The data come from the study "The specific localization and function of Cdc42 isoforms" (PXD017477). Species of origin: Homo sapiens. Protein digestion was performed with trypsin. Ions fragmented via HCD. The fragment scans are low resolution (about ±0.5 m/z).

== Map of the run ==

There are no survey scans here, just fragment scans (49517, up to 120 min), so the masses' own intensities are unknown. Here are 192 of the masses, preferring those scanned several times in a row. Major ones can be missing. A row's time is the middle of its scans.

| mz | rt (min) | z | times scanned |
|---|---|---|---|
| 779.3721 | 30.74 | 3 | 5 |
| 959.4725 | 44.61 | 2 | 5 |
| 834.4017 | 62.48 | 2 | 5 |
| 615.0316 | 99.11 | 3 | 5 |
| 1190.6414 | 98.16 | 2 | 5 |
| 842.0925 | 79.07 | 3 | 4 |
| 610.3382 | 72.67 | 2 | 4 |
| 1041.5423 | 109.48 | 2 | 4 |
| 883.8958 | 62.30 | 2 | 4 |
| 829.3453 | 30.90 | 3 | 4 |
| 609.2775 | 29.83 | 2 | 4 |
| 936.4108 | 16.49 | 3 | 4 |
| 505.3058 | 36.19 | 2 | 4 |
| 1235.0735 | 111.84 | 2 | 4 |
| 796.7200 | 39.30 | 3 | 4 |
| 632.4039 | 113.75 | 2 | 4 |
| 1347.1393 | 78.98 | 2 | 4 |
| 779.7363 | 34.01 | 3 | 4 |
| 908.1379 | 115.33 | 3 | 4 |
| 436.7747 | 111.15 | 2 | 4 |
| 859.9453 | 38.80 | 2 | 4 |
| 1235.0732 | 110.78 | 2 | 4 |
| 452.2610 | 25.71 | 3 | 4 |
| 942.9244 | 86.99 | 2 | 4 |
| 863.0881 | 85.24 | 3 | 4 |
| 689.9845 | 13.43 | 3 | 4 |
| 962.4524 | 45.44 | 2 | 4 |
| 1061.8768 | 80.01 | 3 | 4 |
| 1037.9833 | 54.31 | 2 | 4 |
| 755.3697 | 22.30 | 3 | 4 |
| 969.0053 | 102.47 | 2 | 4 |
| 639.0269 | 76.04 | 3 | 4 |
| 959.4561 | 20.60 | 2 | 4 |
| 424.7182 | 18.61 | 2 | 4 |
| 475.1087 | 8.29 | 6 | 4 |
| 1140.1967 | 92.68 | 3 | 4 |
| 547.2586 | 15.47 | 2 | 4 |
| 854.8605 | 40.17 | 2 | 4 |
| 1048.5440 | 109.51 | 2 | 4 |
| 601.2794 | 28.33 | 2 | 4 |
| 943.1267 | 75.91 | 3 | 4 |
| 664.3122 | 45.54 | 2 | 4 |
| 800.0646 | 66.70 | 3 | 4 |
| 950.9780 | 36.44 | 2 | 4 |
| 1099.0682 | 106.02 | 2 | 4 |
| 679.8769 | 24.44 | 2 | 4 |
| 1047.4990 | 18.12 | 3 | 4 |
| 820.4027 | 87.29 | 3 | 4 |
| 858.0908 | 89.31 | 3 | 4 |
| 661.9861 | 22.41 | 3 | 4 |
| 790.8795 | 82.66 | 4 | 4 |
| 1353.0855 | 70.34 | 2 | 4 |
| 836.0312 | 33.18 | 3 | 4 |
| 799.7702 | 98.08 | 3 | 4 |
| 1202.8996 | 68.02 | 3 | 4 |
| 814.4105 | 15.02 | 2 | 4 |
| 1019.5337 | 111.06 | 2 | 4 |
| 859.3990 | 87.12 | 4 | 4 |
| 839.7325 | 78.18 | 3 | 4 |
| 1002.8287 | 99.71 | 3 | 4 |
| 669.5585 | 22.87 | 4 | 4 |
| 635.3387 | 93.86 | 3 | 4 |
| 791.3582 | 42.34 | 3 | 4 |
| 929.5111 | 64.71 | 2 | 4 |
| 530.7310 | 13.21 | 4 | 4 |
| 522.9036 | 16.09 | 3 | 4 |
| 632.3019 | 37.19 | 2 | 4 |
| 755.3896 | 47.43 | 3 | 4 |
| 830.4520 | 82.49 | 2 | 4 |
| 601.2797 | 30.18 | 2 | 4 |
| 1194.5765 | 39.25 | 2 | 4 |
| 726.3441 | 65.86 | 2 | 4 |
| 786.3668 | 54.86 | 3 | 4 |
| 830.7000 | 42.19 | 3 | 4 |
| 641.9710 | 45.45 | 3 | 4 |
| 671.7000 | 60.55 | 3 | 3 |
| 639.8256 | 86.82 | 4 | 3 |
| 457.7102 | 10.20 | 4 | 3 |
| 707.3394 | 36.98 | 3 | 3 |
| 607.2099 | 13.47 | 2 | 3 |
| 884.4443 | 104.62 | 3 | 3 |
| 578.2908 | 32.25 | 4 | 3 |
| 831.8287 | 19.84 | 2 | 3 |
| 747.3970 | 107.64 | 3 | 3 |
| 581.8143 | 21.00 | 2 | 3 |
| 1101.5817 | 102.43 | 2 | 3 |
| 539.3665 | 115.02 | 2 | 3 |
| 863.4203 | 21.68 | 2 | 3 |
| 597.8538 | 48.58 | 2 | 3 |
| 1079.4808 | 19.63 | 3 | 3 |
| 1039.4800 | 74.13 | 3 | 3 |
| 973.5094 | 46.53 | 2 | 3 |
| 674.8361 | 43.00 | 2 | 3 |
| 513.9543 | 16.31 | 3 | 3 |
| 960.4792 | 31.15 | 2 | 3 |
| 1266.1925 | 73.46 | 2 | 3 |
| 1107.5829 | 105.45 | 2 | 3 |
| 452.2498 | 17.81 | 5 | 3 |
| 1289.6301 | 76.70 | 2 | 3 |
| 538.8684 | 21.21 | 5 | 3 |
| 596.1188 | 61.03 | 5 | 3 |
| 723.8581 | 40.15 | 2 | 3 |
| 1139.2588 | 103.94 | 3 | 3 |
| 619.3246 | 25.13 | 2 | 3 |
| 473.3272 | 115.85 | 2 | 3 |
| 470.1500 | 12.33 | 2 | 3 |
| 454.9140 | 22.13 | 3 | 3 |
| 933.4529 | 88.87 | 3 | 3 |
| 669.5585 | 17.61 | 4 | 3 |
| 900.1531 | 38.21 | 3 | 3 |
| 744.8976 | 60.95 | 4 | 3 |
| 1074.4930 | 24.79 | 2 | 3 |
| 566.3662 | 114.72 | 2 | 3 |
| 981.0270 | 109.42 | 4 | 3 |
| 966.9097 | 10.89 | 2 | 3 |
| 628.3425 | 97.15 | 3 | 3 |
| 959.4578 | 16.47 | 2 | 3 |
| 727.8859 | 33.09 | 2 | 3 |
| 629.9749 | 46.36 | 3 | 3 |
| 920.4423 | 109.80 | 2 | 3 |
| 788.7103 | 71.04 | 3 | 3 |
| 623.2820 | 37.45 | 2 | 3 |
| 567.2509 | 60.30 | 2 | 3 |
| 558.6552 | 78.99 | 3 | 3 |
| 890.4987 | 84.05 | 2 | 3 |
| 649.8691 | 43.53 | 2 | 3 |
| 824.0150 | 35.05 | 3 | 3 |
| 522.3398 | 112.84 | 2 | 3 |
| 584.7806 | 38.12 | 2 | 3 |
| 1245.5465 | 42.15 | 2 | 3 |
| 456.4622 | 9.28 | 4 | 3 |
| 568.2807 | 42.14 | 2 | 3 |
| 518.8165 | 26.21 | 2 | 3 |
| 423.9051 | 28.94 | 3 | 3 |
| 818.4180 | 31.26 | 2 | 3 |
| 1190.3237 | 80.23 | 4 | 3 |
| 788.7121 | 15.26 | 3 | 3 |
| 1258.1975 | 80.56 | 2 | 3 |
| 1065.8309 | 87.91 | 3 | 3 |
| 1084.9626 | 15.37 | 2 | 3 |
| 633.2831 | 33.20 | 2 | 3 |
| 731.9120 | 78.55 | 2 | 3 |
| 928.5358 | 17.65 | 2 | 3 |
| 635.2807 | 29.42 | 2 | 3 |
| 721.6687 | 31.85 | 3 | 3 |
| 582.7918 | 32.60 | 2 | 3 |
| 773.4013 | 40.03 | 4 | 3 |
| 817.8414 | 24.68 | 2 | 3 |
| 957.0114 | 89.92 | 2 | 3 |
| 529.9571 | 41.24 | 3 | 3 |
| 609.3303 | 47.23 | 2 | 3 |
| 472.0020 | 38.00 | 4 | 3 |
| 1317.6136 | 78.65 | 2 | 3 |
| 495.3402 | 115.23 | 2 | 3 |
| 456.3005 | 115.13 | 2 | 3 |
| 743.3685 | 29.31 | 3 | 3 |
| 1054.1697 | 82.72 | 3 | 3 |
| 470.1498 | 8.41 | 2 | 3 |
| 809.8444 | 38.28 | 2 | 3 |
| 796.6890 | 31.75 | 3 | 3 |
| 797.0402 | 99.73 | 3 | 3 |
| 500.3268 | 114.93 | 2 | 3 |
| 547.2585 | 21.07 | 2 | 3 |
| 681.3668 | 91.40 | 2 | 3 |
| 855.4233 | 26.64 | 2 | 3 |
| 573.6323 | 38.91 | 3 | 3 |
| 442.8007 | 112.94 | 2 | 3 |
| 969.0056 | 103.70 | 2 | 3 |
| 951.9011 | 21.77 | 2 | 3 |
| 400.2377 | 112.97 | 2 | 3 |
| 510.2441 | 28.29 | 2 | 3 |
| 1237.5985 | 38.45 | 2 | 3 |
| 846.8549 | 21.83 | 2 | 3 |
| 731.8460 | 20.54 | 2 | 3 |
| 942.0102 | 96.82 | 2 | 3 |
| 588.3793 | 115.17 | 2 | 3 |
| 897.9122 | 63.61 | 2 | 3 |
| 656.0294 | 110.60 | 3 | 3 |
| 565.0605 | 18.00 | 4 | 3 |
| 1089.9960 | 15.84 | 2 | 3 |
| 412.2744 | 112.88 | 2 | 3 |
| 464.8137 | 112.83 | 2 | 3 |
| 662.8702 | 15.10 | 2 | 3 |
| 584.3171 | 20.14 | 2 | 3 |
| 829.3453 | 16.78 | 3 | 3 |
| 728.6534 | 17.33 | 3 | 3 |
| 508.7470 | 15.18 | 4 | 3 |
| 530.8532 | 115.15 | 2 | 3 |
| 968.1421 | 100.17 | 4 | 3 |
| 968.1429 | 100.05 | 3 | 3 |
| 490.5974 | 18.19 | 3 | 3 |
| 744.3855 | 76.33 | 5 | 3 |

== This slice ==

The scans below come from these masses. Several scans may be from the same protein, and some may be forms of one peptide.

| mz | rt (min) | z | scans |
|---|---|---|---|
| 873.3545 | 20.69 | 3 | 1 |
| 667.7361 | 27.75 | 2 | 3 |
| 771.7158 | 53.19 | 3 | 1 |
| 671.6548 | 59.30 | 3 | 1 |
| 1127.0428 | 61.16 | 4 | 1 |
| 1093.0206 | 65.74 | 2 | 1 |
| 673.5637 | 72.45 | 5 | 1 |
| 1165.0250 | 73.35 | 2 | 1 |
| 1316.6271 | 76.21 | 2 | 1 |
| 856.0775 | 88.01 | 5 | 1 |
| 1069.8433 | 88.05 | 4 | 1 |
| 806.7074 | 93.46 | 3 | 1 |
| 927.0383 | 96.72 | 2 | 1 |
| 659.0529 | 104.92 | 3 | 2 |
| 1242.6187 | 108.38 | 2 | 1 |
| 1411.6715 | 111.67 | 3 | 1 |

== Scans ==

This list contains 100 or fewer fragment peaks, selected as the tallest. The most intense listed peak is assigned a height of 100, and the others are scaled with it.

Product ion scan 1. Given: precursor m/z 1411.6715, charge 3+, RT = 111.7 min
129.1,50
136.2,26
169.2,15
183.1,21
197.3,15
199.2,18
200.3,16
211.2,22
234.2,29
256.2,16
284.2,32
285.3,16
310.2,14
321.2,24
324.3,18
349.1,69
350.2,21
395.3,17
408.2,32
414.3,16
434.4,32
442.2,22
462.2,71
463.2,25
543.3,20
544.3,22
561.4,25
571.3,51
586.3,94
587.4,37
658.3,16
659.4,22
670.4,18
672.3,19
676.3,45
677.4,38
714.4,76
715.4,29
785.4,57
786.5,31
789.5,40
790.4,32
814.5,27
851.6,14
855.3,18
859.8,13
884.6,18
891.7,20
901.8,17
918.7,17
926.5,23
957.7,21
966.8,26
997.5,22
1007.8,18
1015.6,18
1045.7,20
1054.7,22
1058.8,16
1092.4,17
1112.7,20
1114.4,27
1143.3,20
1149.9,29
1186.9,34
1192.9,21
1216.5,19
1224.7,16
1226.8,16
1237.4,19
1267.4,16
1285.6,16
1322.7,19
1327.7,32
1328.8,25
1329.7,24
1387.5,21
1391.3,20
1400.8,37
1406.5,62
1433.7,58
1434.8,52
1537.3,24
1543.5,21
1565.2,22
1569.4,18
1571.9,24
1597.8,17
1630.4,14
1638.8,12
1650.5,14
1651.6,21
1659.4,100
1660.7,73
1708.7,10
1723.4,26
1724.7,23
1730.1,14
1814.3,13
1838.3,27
Sequence: SFNIVDIKPANMEELTEVITAAEFHPNSCNTFVYSSSK (prob. 90%)
Fragment matches: 234.2 is y2; 321.2 is y3; 408.2 is y4; 571.3 is y5; 670.4 is y6; 1433.7 is y13; 1045.7 is y19++; 1186.9 is y32+++; 349.1 is b3; 462.2 is b4; 561.4 is b5; 676.3 is b6; 789.5 is b7; 851.6 is b15++; 1400.8 is b25++; 129.1 is y1-H2O; 1015.6 is y9-NH3; 658.3 is b6-H2O; 659.4 is b6-NH3; 1571.9 is b14-NH3; 1149.9 is b21-H2O++; 543.3 is b10++ or b5-H2O; 966.8 is b17++ or b26+++; 136.2 is immonium Y; 350.2 is b3 13C; 463.2 is b4 13C; 1434.8 is y13 13C

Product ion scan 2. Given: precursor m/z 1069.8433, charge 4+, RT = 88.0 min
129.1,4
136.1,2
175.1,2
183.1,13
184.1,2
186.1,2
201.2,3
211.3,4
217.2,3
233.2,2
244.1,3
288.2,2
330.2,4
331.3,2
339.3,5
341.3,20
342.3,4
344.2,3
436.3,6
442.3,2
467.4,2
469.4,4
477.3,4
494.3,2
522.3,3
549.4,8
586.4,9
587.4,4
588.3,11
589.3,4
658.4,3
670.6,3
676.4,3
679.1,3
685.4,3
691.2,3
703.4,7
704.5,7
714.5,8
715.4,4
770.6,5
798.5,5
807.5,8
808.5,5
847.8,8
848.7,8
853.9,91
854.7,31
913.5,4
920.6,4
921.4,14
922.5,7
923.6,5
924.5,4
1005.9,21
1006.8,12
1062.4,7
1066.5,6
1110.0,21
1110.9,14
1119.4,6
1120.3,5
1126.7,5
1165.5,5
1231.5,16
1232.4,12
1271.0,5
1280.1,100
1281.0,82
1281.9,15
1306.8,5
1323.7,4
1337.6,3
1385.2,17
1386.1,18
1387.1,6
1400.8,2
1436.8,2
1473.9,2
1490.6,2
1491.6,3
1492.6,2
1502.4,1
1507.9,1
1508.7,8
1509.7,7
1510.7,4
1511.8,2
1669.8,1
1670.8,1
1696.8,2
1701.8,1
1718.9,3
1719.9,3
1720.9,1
Sequence: LSSSFGNLDPFGTGQPLPPLQIPQQTAQHSIVLPLKKPPK (prob. 90%)
Fragment matches: 244.1 is y2; 341.3 is y3; 469.4 is y4; 807.5 is y7; 920.6 is y8; 679.1 is y12++; 1005.9 is y18++; 1062.4 is y19++; 1231.5 is y22++; 1280.1 is y23++; 853.9 is y23+++; 1385.2 is y25++; 201.2 is b2; 288.2 is b3; 522.3 is b5; 921.4 is b9; 1165.5 is b11; 1323.7 is b13; 1508.7 is b15; 1718.9 is b17; 129.1 is y1-H2O; 183.1 is b2-H2O; 1491.6 is b15-NH3; 808.5 is y7 13C; 922.5 is b9 13C; 1492.6 is b15-NH3 13C; 1509.7 is b15 13C; 1719.9 is b17 13C

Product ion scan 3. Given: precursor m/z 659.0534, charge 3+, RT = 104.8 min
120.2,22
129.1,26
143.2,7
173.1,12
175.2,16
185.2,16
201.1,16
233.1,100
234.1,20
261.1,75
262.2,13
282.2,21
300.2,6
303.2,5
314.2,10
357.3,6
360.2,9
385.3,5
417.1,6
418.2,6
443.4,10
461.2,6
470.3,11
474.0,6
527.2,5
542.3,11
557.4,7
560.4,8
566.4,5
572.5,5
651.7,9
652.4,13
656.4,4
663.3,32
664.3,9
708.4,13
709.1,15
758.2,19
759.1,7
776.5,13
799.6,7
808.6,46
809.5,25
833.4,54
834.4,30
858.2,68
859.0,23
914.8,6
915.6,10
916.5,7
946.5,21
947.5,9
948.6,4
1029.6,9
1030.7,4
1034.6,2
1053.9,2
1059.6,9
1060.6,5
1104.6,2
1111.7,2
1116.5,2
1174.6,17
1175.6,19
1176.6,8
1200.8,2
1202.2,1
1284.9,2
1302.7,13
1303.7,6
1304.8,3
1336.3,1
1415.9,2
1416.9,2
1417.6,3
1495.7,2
Sequence: FLVTVIKDLLGLCEQKR (prob. 90%)
Fragment matches: 175.2 is y1; 303.2 is y2; 663.3 is y5; 776.5 is y6; 833.4 is y7; 417.1 is y7++; 946.5 is y8; 474.0 is y8++; 1059.6 is y9; 1174.6 is y10; 1302.7 is y11; 652.4 is y11++; 758.2 is y13++; 808.6 is y14++; 858.2 is y15++; 261.1 is b2; 360.2 is b3; 461.2 is b4; 1029.6 is b9; 799.6 is y14-H2O++; 233.1 is a2; 542.3 is b5-H2O or y4-H2O; 708.4 is y12++ or b13++; 664.3 is y5 13C; 834.4 is y7 13C; 947.5 is y8 13C; 1030.7 is b9 13C; 1060.6 is y9 13C; 1303.7 is y11 13C

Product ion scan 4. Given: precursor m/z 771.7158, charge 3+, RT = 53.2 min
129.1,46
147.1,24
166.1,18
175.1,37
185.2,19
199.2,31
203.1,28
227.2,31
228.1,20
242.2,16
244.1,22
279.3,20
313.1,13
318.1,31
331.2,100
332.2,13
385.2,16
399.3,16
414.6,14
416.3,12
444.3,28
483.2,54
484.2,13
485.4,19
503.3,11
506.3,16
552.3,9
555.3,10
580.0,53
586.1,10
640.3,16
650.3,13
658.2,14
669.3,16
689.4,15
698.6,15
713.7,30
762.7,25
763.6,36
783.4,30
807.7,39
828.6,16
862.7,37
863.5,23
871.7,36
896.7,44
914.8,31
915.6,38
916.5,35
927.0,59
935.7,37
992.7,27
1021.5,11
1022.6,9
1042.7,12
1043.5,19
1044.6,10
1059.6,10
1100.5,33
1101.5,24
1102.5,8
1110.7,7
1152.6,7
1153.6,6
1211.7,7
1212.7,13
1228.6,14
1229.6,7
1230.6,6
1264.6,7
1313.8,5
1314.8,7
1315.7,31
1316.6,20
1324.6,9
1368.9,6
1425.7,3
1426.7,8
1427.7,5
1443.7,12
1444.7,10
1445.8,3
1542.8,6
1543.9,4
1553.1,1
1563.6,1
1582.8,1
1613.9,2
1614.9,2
Sequence: SDQLQQAVQSQGFINYCQKK (prob. 90%)
Fragment matches: 147.1 is y1; 506.3 is y4; 669.3 is y5; 783.4 is y6; 896.7 is y7; 1043.5 is y8; 1100.5 is y9; 1228.6 is y10; 1315.7 is y11; 658.2 is y11++; 1443.7 is y12; 1542.8 is y13; 1613.9 is y14; 807.7 is y14++; 871.7 is y15++; 935.7 is y16++; 203.1 is b2; 331.2 is b3; 166.1 is b3++; 444.3 is b4; 129.1 is y1-H2O; 385.2 is y3-H2O; 1211.7 is y10-NH3; 1425.7 is y12-H2O; 1426.7 is y12-NH3; 313.1 is b3-H2O; 555.3 is b5-NH3; 175.1 is a2; 1044.6 is y8 13C; 1101.5 is y9 13C; 1229.6 is y10 13C; 1316.6 is y11 13C; 1427.7 is y12-NH3 13C; 1444.7 is y12 13C; 1543.9 is y13 13C

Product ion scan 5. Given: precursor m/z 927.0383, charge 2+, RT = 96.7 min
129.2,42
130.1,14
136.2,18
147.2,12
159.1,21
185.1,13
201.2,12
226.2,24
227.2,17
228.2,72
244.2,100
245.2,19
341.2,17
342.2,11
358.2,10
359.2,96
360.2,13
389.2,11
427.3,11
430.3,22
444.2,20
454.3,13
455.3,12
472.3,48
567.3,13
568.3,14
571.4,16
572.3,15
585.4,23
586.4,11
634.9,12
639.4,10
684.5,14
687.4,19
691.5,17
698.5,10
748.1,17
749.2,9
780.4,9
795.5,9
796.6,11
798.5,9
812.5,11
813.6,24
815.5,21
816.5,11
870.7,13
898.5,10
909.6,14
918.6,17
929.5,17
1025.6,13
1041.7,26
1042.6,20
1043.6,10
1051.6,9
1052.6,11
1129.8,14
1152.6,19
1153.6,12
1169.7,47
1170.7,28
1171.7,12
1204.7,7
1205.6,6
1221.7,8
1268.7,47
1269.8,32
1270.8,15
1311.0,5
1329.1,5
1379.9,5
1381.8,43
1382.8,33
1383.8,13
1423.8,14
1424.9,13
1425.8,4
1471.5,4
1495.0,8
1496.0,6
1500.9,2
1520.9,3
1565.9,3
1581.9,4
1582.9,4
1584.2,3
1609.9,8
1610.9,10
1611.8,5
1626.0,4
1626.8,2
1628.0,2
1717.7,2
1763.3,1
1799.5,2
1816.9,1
Sequence: LNMILVQILKQEWPK (prob. 99%)
Fragment matches: 147.2 is y1; 244.2 is y2; 430.3 is y3; 687.4 is y5; 815.5 is y6; 1041.7 is y8; 1169.7 is y9; 1268.7 is y10; 634.9 is y10++; 1381.8 is y11; 691.5 is y11++; 1495.0 is y12; 748.1 is y12++; 1626.0 is y13; 813.6 is y13++; 870.7 is y14++; 228.2 is b2; 359.2 is b3; 472.3 is b4; 585.4 is b5; 684.5 is b6; 812.5 is b7; 1423.8 is b12; 1609.9 is b13; 129.2 is y1-H2O; 226.2 is y2-H2O; 798.5 is y6-NH3; 1152.6 is y9-NH3; 341.2 is b3-H2O; 454.3 is b4-H2O; 567.3 is b5-H2O; 568.3 is b5-NH3; 795.5 is b7-NH3; 444.2 is a4; 1581.9 is a13; 159.1 is immonium W; 360.2 is b3 13C; 586.4 is b5 13C; 816.5 is y6 13C; 1042.6 is y8 13C; 1153.6 is y9-NH3 13C; 1170.7 is y9 13C; 1269.8 is y10 13C; 1382.8 is y11 13C; 1424.9 is b12 13C; 1496.0 is y12 13C; 1626.8 is y13 13C

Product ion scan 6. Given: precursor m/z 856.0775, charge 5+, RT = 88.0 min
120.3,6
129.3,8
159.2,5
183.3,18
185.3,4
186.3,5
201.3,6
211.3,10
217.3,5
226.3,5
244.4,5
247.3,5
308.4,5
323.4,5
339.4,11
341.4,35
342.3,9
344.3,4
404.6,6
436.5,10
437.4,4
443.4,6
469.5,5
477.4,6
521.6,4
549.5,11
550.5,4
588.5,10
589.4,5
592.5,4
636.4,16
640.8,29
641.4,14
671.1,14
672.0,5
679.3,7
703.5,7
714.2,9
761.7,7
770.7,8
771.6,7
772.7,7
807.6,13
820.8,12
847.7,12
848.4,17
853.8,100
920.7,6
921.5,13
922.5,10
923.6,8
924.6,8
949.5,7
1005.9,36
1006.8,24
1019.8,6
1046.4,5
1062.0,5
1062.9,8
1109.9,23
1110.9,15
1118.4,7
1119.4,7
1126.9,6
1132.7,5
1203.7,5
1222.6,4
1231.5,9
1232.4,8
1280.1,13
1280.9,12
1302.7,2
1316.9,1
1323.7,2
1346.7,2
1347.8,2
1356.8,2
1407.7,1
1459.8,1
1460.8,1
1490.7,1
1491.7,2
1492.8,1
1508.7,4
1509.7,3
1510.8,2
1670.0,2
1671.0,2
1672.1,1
Same neutral mass as scan 2, in a different charge state and at about the same time. The peaks in common include scan 2's y3, y4, y7, y8, y18++, y22++, y23++ and y23+++.
Sequence: LSSSFGNLDPFGTGQPLPPLQIPQQTAQHSIVLPLKKPPK (prob. 90%)
Fragment matches: 244.4 is y2; 341.4 is y3; 469.5 is y4; 807.6 is y7; 404.6 is y7++; 920.7 is y8; 1019.8 is y9; 1132.7 is y10; 1005.9 is y18++; 1231.5 is y22++; 1280.1 is y23++; 853.8 is y23+++; 201.3 is b2; 921.5 is b9; 1222.6 is b12; 1323.7 is b13; 1508.7 is b15; 847.7 is y23-H2O+++; 183.3 is b2-H2O; 120.3 is immonium F; 922.5 is b9 13C; 1509.7 is b15 13C

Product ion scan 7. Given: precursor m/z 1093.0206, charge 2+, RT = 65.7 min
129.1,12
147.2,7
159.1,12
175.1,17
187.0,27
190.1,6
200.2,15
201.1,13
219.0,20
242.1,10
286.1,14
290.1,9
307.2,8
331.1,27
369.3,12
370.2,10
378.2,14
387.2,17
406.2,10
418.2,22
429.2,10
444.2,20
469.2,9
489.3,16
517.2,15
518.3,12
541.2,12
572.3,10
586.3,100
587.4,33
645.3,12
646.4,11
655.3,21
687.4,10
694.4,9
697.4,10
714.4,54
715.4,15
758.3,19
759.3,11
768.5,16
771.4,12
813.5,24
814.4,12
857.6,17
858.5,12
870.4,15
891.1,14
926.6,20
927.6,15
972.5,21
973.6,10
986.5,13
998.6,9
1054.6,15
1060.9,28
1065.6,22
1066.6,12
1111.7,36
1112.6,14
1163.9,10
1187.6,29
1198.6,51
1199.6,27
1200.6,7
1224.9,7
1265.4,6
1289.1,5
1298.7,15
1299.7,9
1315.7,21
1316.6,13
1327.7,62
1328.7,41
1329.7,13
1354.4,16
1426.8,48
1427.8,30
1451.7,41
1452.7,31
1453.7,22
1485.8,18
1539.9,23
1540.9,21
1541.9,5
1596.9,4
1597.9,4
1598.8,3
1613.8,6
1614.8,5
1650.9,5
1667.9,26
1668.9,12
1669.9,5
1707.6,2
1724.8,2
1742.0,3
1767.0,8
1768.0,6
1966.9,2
Against scan 4, this peptide measures about 128.10 Da lighter. The peaks in common include that scan's b3, b4 and y1. Moved by the same mass: that scan's y4 to 378.2 (y3 here), y5 to 541.2 (y4 here), y6 to 655.3 (y5 here), y7 to 768.5 (y6 here), y9 to 972.5 (y8 here).
Sequence: SDQLQQAVQSQGFINYCQK (prob. 90%)
Fragment matches: 147.2 is y1; 378.2 is y3; 541.2 is y4; 655.3 is y5; 768.5 is y6; 972.5 is y8; 1187.6 is y10; 1315.7 is y11; 1485.8 is y13; 1613.8 is y14; 1742.0 is y15; 331.1 is b3; 444.2 is b4; 572.3 is b5; 771.4 is b7; 870.4 is b8; 998.6 is b9; 129.1 is y1-H2O; 1298.7 is y11-NH3; 1596.9 is y14-NH3; 1724.8 is y15-NH3; 175.1 is a2; 973.6 is y8 13C; 1299.7 is y11-NH3 13C; 1316.6 is y11 13C; 1597.9 is y14-NH3 13C; 1614.8 is y14 13C

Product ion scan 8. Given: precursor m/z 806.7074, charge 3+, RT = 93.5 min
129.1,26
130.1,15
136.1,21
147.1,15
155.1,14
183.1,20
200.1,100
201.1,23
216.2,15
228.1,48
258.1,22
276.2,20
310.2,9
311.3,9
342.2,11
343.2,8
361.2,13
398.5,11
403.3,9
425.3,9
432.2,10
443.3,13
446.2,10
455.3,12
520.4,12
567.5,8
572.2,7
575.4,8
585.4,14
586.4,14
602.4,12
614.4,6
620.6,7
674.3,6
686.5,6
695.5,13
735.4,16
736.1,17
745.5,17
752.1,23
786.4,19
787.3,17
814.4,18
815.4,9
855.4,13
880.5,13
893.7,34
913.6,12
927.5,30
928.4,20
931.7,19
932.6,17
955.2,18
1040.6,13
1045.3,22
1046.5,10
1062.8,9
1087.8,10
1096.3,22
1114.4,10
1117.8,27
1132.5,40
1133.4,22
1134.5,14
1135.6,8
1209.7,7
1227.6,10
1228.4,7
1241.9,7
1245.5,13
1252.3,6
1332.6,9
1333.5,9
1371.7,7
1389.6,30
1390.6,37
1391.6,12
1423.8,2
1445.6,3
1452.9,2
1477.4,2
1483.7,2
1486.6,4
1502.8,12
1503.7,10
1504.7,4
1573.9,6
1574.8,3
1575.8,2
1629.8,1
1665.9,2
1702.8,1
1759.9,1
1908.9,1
Sequence: NLNTLCWAIGSISGAMHEEDEK (prob. 90%)
Fragment matches: 147.1 is y1; 276.2 is y2; 786.4 is y6; 1045.3 is y9; 1132.5 is y10; 1245.5 is y11; 1332.6 is y12; 1389.6 is y13; 695.5 is y13++; 1502.8 is y14; 752.1 is y14++; 1573.9 is y15; 1759.9 is y16; 880.5 is y16++; 1096.3 is y20++; 228.1 is b2; 342.2 is b3; 443.3 is b4; 129.1 is y1-H2O; 258.1 is y2-H2O; 1114.4 is y10-H2O; 1227.6 is y11-H2O; 614.4 is y11-H2O++; 1371.7 is y13-H2O; 686.5 is y13-H2O++; 425.3 is b4-H2O; 1483.7 is b15-H2O; 200.1 is a2; 1046.5 is y9 13C; 1133.4 is y10 13C; 1228.4 is y11-H2O 13C; 1333.5 is y12 13C; 1503.7 is y14 13C; 1574.8 is y15 13C

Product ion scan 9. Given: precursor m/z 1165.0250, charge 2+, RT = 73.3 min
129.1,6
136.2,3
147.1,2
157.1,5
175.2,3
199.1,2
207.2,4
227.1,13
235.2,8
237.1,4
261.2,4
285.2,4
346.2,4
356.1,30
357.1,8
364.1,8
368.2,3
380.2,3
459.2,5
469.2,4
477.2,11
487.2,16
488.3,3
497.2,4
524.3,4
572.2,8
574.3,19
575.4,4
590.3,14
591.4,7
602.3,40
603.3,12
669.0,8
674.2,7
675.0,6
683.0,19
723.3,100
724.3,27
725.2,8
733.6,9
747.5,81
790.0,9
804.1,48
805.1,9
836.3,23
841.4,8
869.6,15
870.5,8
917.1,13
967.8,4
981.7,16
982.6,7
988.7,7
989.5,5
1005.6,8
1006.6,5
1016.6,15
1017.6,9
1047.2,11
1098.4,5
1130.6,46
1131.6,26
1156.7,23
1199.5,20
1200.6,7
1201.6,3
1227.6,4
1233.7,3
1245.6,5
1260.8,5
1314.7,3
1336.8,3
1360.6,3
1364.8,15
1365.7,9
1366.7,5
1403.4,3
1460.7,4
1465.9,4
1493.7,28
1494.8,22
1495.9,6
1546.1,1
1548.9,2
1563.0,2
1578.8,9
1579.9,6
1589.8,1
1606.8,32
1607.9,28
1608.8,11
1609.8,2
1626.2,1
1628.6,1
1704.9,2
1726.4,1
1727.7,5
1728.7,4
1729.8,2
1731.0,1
Sequence: RQMSVPGIFNPHEIPEEMCD (prob. 90%)
Fragment matches: 237.1 is y2; 368.2 is y3; 497.2 is y4; 723.3 is y6; 836.3 is y7; 1199.5 is y10; 1460.7 is y12; 1727.7 is y15; 285.2 is b2; 602.3 is b5; 869.6 is b8; 1016.6 is b9; 1130.6 is b10; 1227.6 is b11; 1364.8 is b12; 683.0 is b12++; 1493.7 is b13; 747.5 is b13++; 1606.8 is b14; 804.1 is b14++; 917.1 is b16++; 981.7 is b17++; 1047.2 is b18++; 1589.8 is b14-NH3; 129.1 is a1; 574.3 is a5; 841.4 is a8; 988.7 is a9; 1336.8 is a12; 1578.8 is a14; 603.3 is b5 13C; 724.3 is y6 13C; 870.5 is b8 13C; 1017.6 is b9 13C; 1131.6 is b10 13C; 1200.6 is y10 13C; 1365.7 is b12 13C; 1494.8 is b13 13C; 1607.9 is b14 13C; 1728.7 is y15 13C

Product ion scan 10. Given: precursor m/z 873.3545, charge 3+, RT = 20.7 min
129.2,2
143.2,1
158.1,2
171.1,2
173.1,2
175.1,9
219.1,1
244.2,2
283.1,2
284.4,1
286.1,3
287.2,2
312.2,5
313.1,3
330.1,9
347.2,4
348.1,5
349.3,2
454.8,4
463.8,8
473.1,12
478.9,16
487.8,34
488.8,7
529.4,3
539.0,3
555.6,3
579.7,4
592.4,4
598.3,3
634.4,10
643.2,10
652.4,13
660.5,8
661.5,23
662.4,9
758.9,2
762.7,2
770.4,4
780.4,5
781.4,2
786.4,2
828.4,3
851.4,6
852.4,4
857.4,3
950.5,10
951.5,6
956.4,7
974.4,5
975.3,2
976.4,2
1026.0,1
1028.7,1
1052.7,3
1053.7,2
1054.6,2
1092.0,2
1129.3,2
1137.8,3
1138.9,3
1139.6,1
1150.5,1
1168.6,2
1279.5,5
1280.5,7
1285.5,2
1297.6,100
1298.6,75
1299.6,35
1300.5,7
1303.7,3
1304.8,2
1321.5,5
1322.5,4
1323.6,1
Sequence: no peptide assigned

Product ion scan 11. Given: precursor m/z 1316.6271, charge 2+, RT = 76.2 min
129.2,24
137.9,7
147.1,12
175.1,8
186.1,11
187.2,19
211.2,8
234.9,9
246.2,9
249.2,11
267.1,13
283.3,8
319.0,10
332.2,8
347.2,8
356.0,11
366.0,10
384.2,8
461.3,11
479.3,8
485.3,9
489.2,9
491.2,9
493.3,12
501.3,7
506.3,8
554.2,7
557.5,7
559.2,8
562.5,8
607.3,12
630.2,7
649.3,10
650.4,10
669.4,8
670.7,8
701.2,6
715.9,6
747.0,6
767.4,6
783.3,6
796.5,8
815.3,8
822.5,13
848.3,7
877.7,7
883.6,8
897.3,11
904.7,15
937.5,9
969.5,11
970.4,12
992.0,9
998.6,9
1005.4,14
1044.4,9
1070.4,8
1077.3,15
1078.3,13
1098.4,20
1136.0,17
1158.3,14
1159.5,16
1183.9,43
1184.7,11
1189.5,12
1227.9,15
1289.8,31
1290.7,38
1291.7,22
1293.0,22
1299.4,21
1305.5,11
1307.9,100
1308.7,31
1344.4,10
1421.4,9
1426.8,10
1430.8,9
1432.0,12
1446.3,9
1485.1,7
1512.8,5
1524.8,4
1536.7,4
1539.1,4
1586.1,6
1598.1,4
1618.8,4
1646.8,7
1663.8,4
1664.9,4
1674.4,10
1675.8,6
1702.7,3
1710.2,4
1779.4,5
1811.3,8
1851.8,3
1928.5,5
Sequence: EHPDAWTRVDTILEFSQNMNTK (prob. 99%)
Fragment matches: 147.1 is y1; 493.3 is y4; 607.3 is y5; 822.5 is y7; 969.5 is y8; 1098.4 is y9; 1183.9 is y20++; 267.1 is b2; 479.3 is b4; 1663.8 is b14; 1136.0 is b19++; 129.2 is y1-H2O; 249.2 is b2-H2O; 461.3 is b4-H2O; 1189.5 is b10-H2O; 1290.7 is b11-H2O; 1646.8 is b14-NH3; 1307.9 is precursor-H2O++; 1664.9 is b14 13C

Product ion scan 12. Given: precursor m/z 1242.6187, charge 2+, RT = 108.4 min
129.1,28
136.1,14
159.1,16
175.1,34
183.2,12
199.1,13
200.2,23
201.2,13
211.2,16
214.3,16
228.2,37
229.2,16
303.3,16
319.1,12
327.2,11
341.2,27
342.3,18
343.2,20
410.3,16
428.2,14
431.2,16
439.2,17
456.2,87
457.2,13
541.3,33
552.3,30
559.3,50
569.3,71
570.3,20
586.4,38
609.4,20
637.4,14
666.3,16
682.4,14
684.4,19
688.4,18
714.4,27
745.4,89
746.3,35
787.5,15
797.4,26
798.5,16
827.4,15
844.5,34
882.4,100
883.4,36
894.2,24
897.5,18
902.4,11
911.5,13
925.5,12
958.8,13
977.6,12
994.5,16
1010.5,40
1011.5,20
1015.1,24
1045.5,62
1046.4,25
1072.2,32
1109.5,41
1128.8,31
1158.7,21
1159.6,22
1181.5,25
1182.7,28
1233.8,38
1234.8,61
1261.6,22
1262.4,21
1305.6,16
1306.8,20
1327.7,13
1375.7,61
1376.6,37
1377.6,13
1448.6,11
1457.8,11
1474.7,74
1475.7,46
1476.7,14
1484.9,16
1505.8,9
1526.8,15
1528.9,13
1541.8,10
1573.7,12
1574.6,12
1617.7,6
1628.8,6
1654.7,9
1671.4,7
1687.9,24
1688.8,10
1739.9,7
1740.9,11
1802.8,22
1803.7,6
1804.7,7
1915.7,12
Sequence: LDINLLDNVVNCLYHGEGAQQR (prob. 90%)
Fragment matches: 175.1 is y1; 303.3 is y2; 431.2 is y3; 559.3 is y5; 688.4 is y6; 745.4 is y7; 882.4 is y8; 1045.5 is y9; 1158.7 is y10; 1261.6 is y11; 1375.7 is y12; 1474.7 is y13; 1573.7 is y14; 787.5 is y14++; 1687.9 is y15; 844.5 is y15++; 1802.8 is y16; 1015.1 is y18++; 1072.2 is y19++; 1128.8 is y20++; 456.2 is b4; 569.3 is b5; 682.4 is b6; 797.4 is b7; 911.5 is b8; 1010.5 is b9; 1109.5 is b10; 1739.9 is b15; 211.2 is b2-H2O; 439.2 is b4-NH3; 552.3 is b5-NH3; 428.2 is a4; 541.3 is a5 or y5-H2O; 1233.8 is precursor-H2O++; 136.1 is immonium Y; 457.2 is b4 13C; 570.3 is b5 13C; 746.3 is y7 13C; 798.5 is b7 13C; 883.4 is y8 13C; 1011.5 is b9 13C; 1046.4 is y9 13C; 1262.4 is y11 13C; 1376.6 is y12 13C; 1475.7 is y13 13C; 1574.6 is y14 13C; 1688.8 is y15 13C; 1803.7 is y16 13C

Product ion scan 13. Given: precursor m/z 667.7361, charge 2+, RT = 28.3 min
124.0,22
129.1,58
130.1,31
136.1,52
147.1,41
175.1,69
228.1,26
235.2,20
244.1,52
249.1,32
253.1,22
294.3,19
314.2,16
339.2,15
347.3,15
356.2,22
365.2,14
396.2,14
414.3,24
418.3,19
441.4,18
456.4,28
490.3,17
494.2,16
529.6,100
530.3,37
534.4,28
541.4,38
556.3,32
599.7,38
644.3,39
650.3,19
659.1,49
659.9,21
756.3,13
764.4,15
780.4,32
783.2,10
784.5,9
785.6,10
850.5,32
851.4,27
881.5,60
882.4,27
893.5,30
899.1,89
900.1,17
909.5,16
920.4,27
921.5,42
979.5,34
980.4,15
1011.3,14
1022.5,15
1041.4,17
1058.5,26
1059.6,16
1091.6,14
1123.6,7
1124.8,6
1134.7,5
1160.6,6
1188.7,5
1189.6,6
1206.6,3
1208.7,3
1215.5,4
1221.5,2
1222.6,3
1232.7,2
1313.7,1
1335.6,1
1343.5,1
Sequence: unassigned

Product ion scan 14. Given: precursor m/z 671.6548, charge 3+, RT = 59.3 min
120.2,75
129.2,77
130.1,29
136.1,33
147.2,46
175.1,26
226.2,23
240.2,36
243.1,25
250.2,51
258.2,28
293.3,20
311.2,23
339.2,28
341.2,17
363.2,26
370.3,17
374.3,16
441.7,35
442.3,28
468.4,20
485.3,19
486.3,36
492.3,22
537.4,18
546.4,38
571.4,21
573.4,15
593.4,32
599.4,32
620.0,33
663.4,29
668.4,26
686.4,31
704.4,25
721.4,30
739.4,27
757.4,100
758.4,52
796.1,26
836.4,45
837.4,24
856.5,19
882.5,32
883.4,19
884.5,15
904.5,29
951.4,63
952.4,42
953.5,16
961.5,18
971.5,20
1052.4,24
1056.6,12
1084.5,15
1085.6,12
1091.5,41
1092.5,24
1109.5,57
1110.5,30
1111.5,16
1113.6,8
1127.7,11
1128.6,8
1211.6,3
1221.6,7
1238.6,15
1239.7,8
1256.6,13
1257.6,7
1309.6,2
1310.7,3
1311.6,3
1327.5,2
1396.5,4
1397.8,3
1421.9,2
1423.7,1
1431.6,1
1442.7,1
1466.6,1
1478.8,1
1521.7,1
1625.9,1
Sequence: KEDLISAFGTDDQTEICK (prob. 90%)
Fragment matches: 147.2 is y1; 250.2 is y2; 363.2 is y3; 492.3 is y4; 593.4 is y5; 721.4 is y6; 836.4 is y7; 951.4 is y8; 1052.4 is y9; 1109.5 is y10; 1256.6 is y11; 1327.5 is y12; 258.2 is b2; 486.3 is b4; 599.4 is b5; 686.4 is b6; 757.4 is b7; 904.5 is b8; 961.5 is b9; 1521.7 is b14; 882.5 is b16++; 129.2 is y1-H2O; 704.4 is y6-NH3; 1309.6 is y12-H2O; 1310.7 is y12-NH3; 1396.5 is y13-H2O; 240.2 is b2-H2O; 668.4 is b6-H2O; 739.4 is b7-H2O; 571.4 is a5; 120.2 is immonium F; 758.4 is b7 13C; 837.4 is y7 13C; 952.4 is y8 13C; 1110.5 is y10 13C; 1257.6 is y11 13C

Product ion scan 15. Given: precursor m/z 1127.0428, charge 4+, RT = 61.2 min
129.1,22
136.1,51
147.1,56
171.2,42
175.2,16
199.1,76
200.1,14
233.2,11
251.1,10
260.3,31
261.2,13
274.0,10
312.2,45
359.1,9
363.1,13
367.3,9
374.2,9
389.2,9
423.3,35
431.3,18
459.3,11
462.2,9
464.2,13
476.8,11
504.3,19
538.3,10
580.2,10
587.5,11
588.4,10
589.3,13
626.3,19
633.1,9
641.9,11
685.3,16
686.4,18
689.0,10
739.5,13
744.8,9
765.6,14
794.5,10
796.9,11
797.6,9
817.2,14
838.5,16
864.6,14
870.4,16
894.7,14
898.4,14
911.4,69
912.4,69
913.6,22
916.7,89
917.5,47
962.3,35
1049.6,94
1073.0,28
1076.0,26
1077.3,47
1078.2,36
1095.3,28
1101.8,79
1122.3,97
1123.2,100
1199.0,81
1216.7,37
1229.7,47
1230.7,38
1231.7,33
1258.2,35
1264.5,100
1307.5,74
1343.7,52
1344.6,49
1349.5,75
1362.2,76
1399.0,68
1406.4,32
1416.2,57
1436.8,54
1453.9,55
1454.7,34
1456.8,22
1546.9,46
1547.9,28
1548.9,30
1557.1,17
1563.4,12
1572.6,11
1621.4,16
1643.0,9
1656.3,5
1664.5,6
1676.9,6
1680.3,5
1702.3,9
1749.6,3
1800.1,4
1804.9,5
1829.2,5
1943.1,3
Sequence: VVIFQQEQENKIQSHSRGEYNVYSTFQSHEPEFDYLK with an M+1 precursor (prob. 85%)
Fragment matches: 147.1 is y1; 260.3 is y2; 423.3 is y3; 538.3 is y4; 685.3 is y5; 911.4 is y7; 589.3 is y9++; 1264.5 is y10; 633.1 is y10++; 870.4 is y21+++; 1702.3 is y28++; 1349.5 is y33+++; 199.1 is b2; 312.2 is b3; 459.3 is b4; 587.5 is b5; 1343.7 is b11; 1456.8 is b12; 1258.2 is b21++; 1307.5 is b22++; 1557.1 is b26++; 1664.5 is b28++; 129.1 is y1-H2O; 1656.3 is b28-NH3++; 171.2 is a2; 864.6 is y14++ or y21-H2O+++; 1122.3 is precursor-H2O++++; 136.1 is immonium Y; 1344.6 is b11 13C

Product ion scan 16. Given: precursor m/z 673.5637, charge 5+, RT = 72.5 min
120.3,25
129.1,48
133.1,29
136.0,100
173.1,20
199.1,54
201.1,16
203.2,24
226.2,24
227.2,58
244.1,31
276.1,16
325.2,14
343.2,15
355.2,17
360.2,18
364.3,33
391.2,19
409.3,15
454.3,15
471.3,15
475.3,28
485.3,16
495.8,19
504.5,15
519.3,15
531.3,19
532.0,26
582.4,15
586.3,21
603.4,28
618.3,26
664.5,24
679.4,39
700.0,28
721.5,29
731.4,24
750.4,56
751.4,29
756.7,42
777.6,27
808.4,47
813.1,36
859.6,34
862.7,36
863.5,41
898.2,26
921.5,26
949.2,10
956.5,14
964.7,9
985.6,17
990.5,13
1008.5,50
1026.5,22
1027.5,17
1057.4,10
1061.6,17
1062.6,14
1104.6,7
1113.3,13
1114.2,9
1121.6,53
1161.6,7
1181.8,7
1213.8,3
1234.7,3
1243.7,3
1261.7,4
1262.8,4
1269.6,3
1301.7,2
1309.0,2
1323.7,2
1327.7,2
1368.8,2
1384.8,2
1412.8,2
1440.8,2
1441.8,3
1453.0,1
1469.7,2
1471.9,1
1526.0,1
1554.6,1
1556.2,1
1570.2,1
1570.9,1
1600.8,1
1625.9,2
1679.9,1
Sequence: ILHTAWHPKENIIAVATTNNLYIFQDKVN (prob. 99%)
Fragment matches: 133.1 is y1; 360.2 is y3; 475.3 is y4; 603.4 is y5; 750.4 is y6; 863.5 is y7; 1026.5 is y8; 1625.9 is y28++; 227.2 is b2; 364.3 is b3; 859.6 is b7; 956.5 is b8; 1213.8 is b10; 1327.7 is b11; 664.5 is b11++; 777.6 is b13++; 813.1 is b14++; 862.7 is b15++; 898.2 is b16++; 1113.3 is b20++; 921.5 is b24+++; 343.2 is y3-NH3; 586.3 is y5-NH3; 1008.5 is y8-H2O; 1121.6 is y9-H2O; 199.1 is a2; 120.3 is immonium F; 136.0 is immonium Y; 751.4 is y6 13C; 1027.5 is y8 13C

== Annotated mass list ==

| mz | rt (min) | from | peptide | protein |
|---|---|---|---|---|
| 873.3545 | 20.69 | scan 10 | not assigned | - |
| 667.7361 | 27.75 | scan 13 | not assigned | - |
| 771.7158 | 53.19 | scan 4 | SDQLQQAVQSQGFINYCQKK | SEC31A |
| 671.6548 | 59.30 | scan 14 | KEDLISAFGTDDQTEICK | SBDS |
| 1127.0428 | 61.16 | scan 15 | VVIFQQEQENKIQSHSRGEYNVYSTFQSHEPEFDYLK with an M+1 precursor | PPP2R2A |
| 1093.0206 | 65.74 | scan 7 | SDQLQQAVQSQGFINYCQK | SEC31A |
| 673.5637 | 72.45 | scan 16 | ILHTAWHPKENIIAVATTNNLYIFQDKVN | PPP2R2A |
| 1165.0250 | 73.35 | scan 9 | RQMSVPGIFNPHEIPEEMCD | XPO1 |
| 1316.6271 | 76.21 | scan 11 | EHPDAWTRVDTILEFSQNMNTK | XPO1 |
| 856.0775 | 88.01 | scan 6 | LSSSFGNLDPFGTGQPLPPLQIPQQTAQHSIVLPLKKPPK | SEC31A |
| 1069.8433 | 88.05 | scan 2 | LSSSFGNLDPFGTGQPLPPLQIPQQTAQHSIVLPLKKPPK | SEC31A |
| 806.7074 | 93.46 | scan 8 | NLNTLCWAIGSISGAMHEEDEK | XPO1 |
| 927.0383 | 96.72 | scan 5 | LNMILVQILKQEWPK | XPO1 |
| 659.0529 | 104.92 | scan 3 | FLVTVIKDLLGLCEQKR | XPO1 |
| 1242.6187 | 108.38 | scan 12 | LDINLLDNVVNCLYHGEGAQQR | XPO1 |
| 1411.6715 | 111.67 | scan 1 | SFNIVDIKPANMEELTEVITAAEFHPNSCNTFVYSSSK | PPP2R2A |

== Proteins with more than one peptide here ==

- Scans 1, 15 and 16: 3 peptides of Serine/threonine-protein phosphatase 2A 55 kDa regulatory subunit B alpha isoform (PPP2R2A, P63151). These scans cover residues 52-88, 211-248 and 419-447 of its 447 residues.
- Scans 2, 4, 6 and 7: 3 peptides of Protein transport protein Sec31A (SEC31A, O94979). These scans cover residues 349-388 and 442-461 of its 1220 residues.
- Scans 3, 5, 8, 9, 11 and 12: 6 peptides of Exportin-1 (XPO1, O14980). These scans cover residues 23-44, 55-76, 130-144, 493-514, 516-532 and 1052-1071 of its 1071 residues.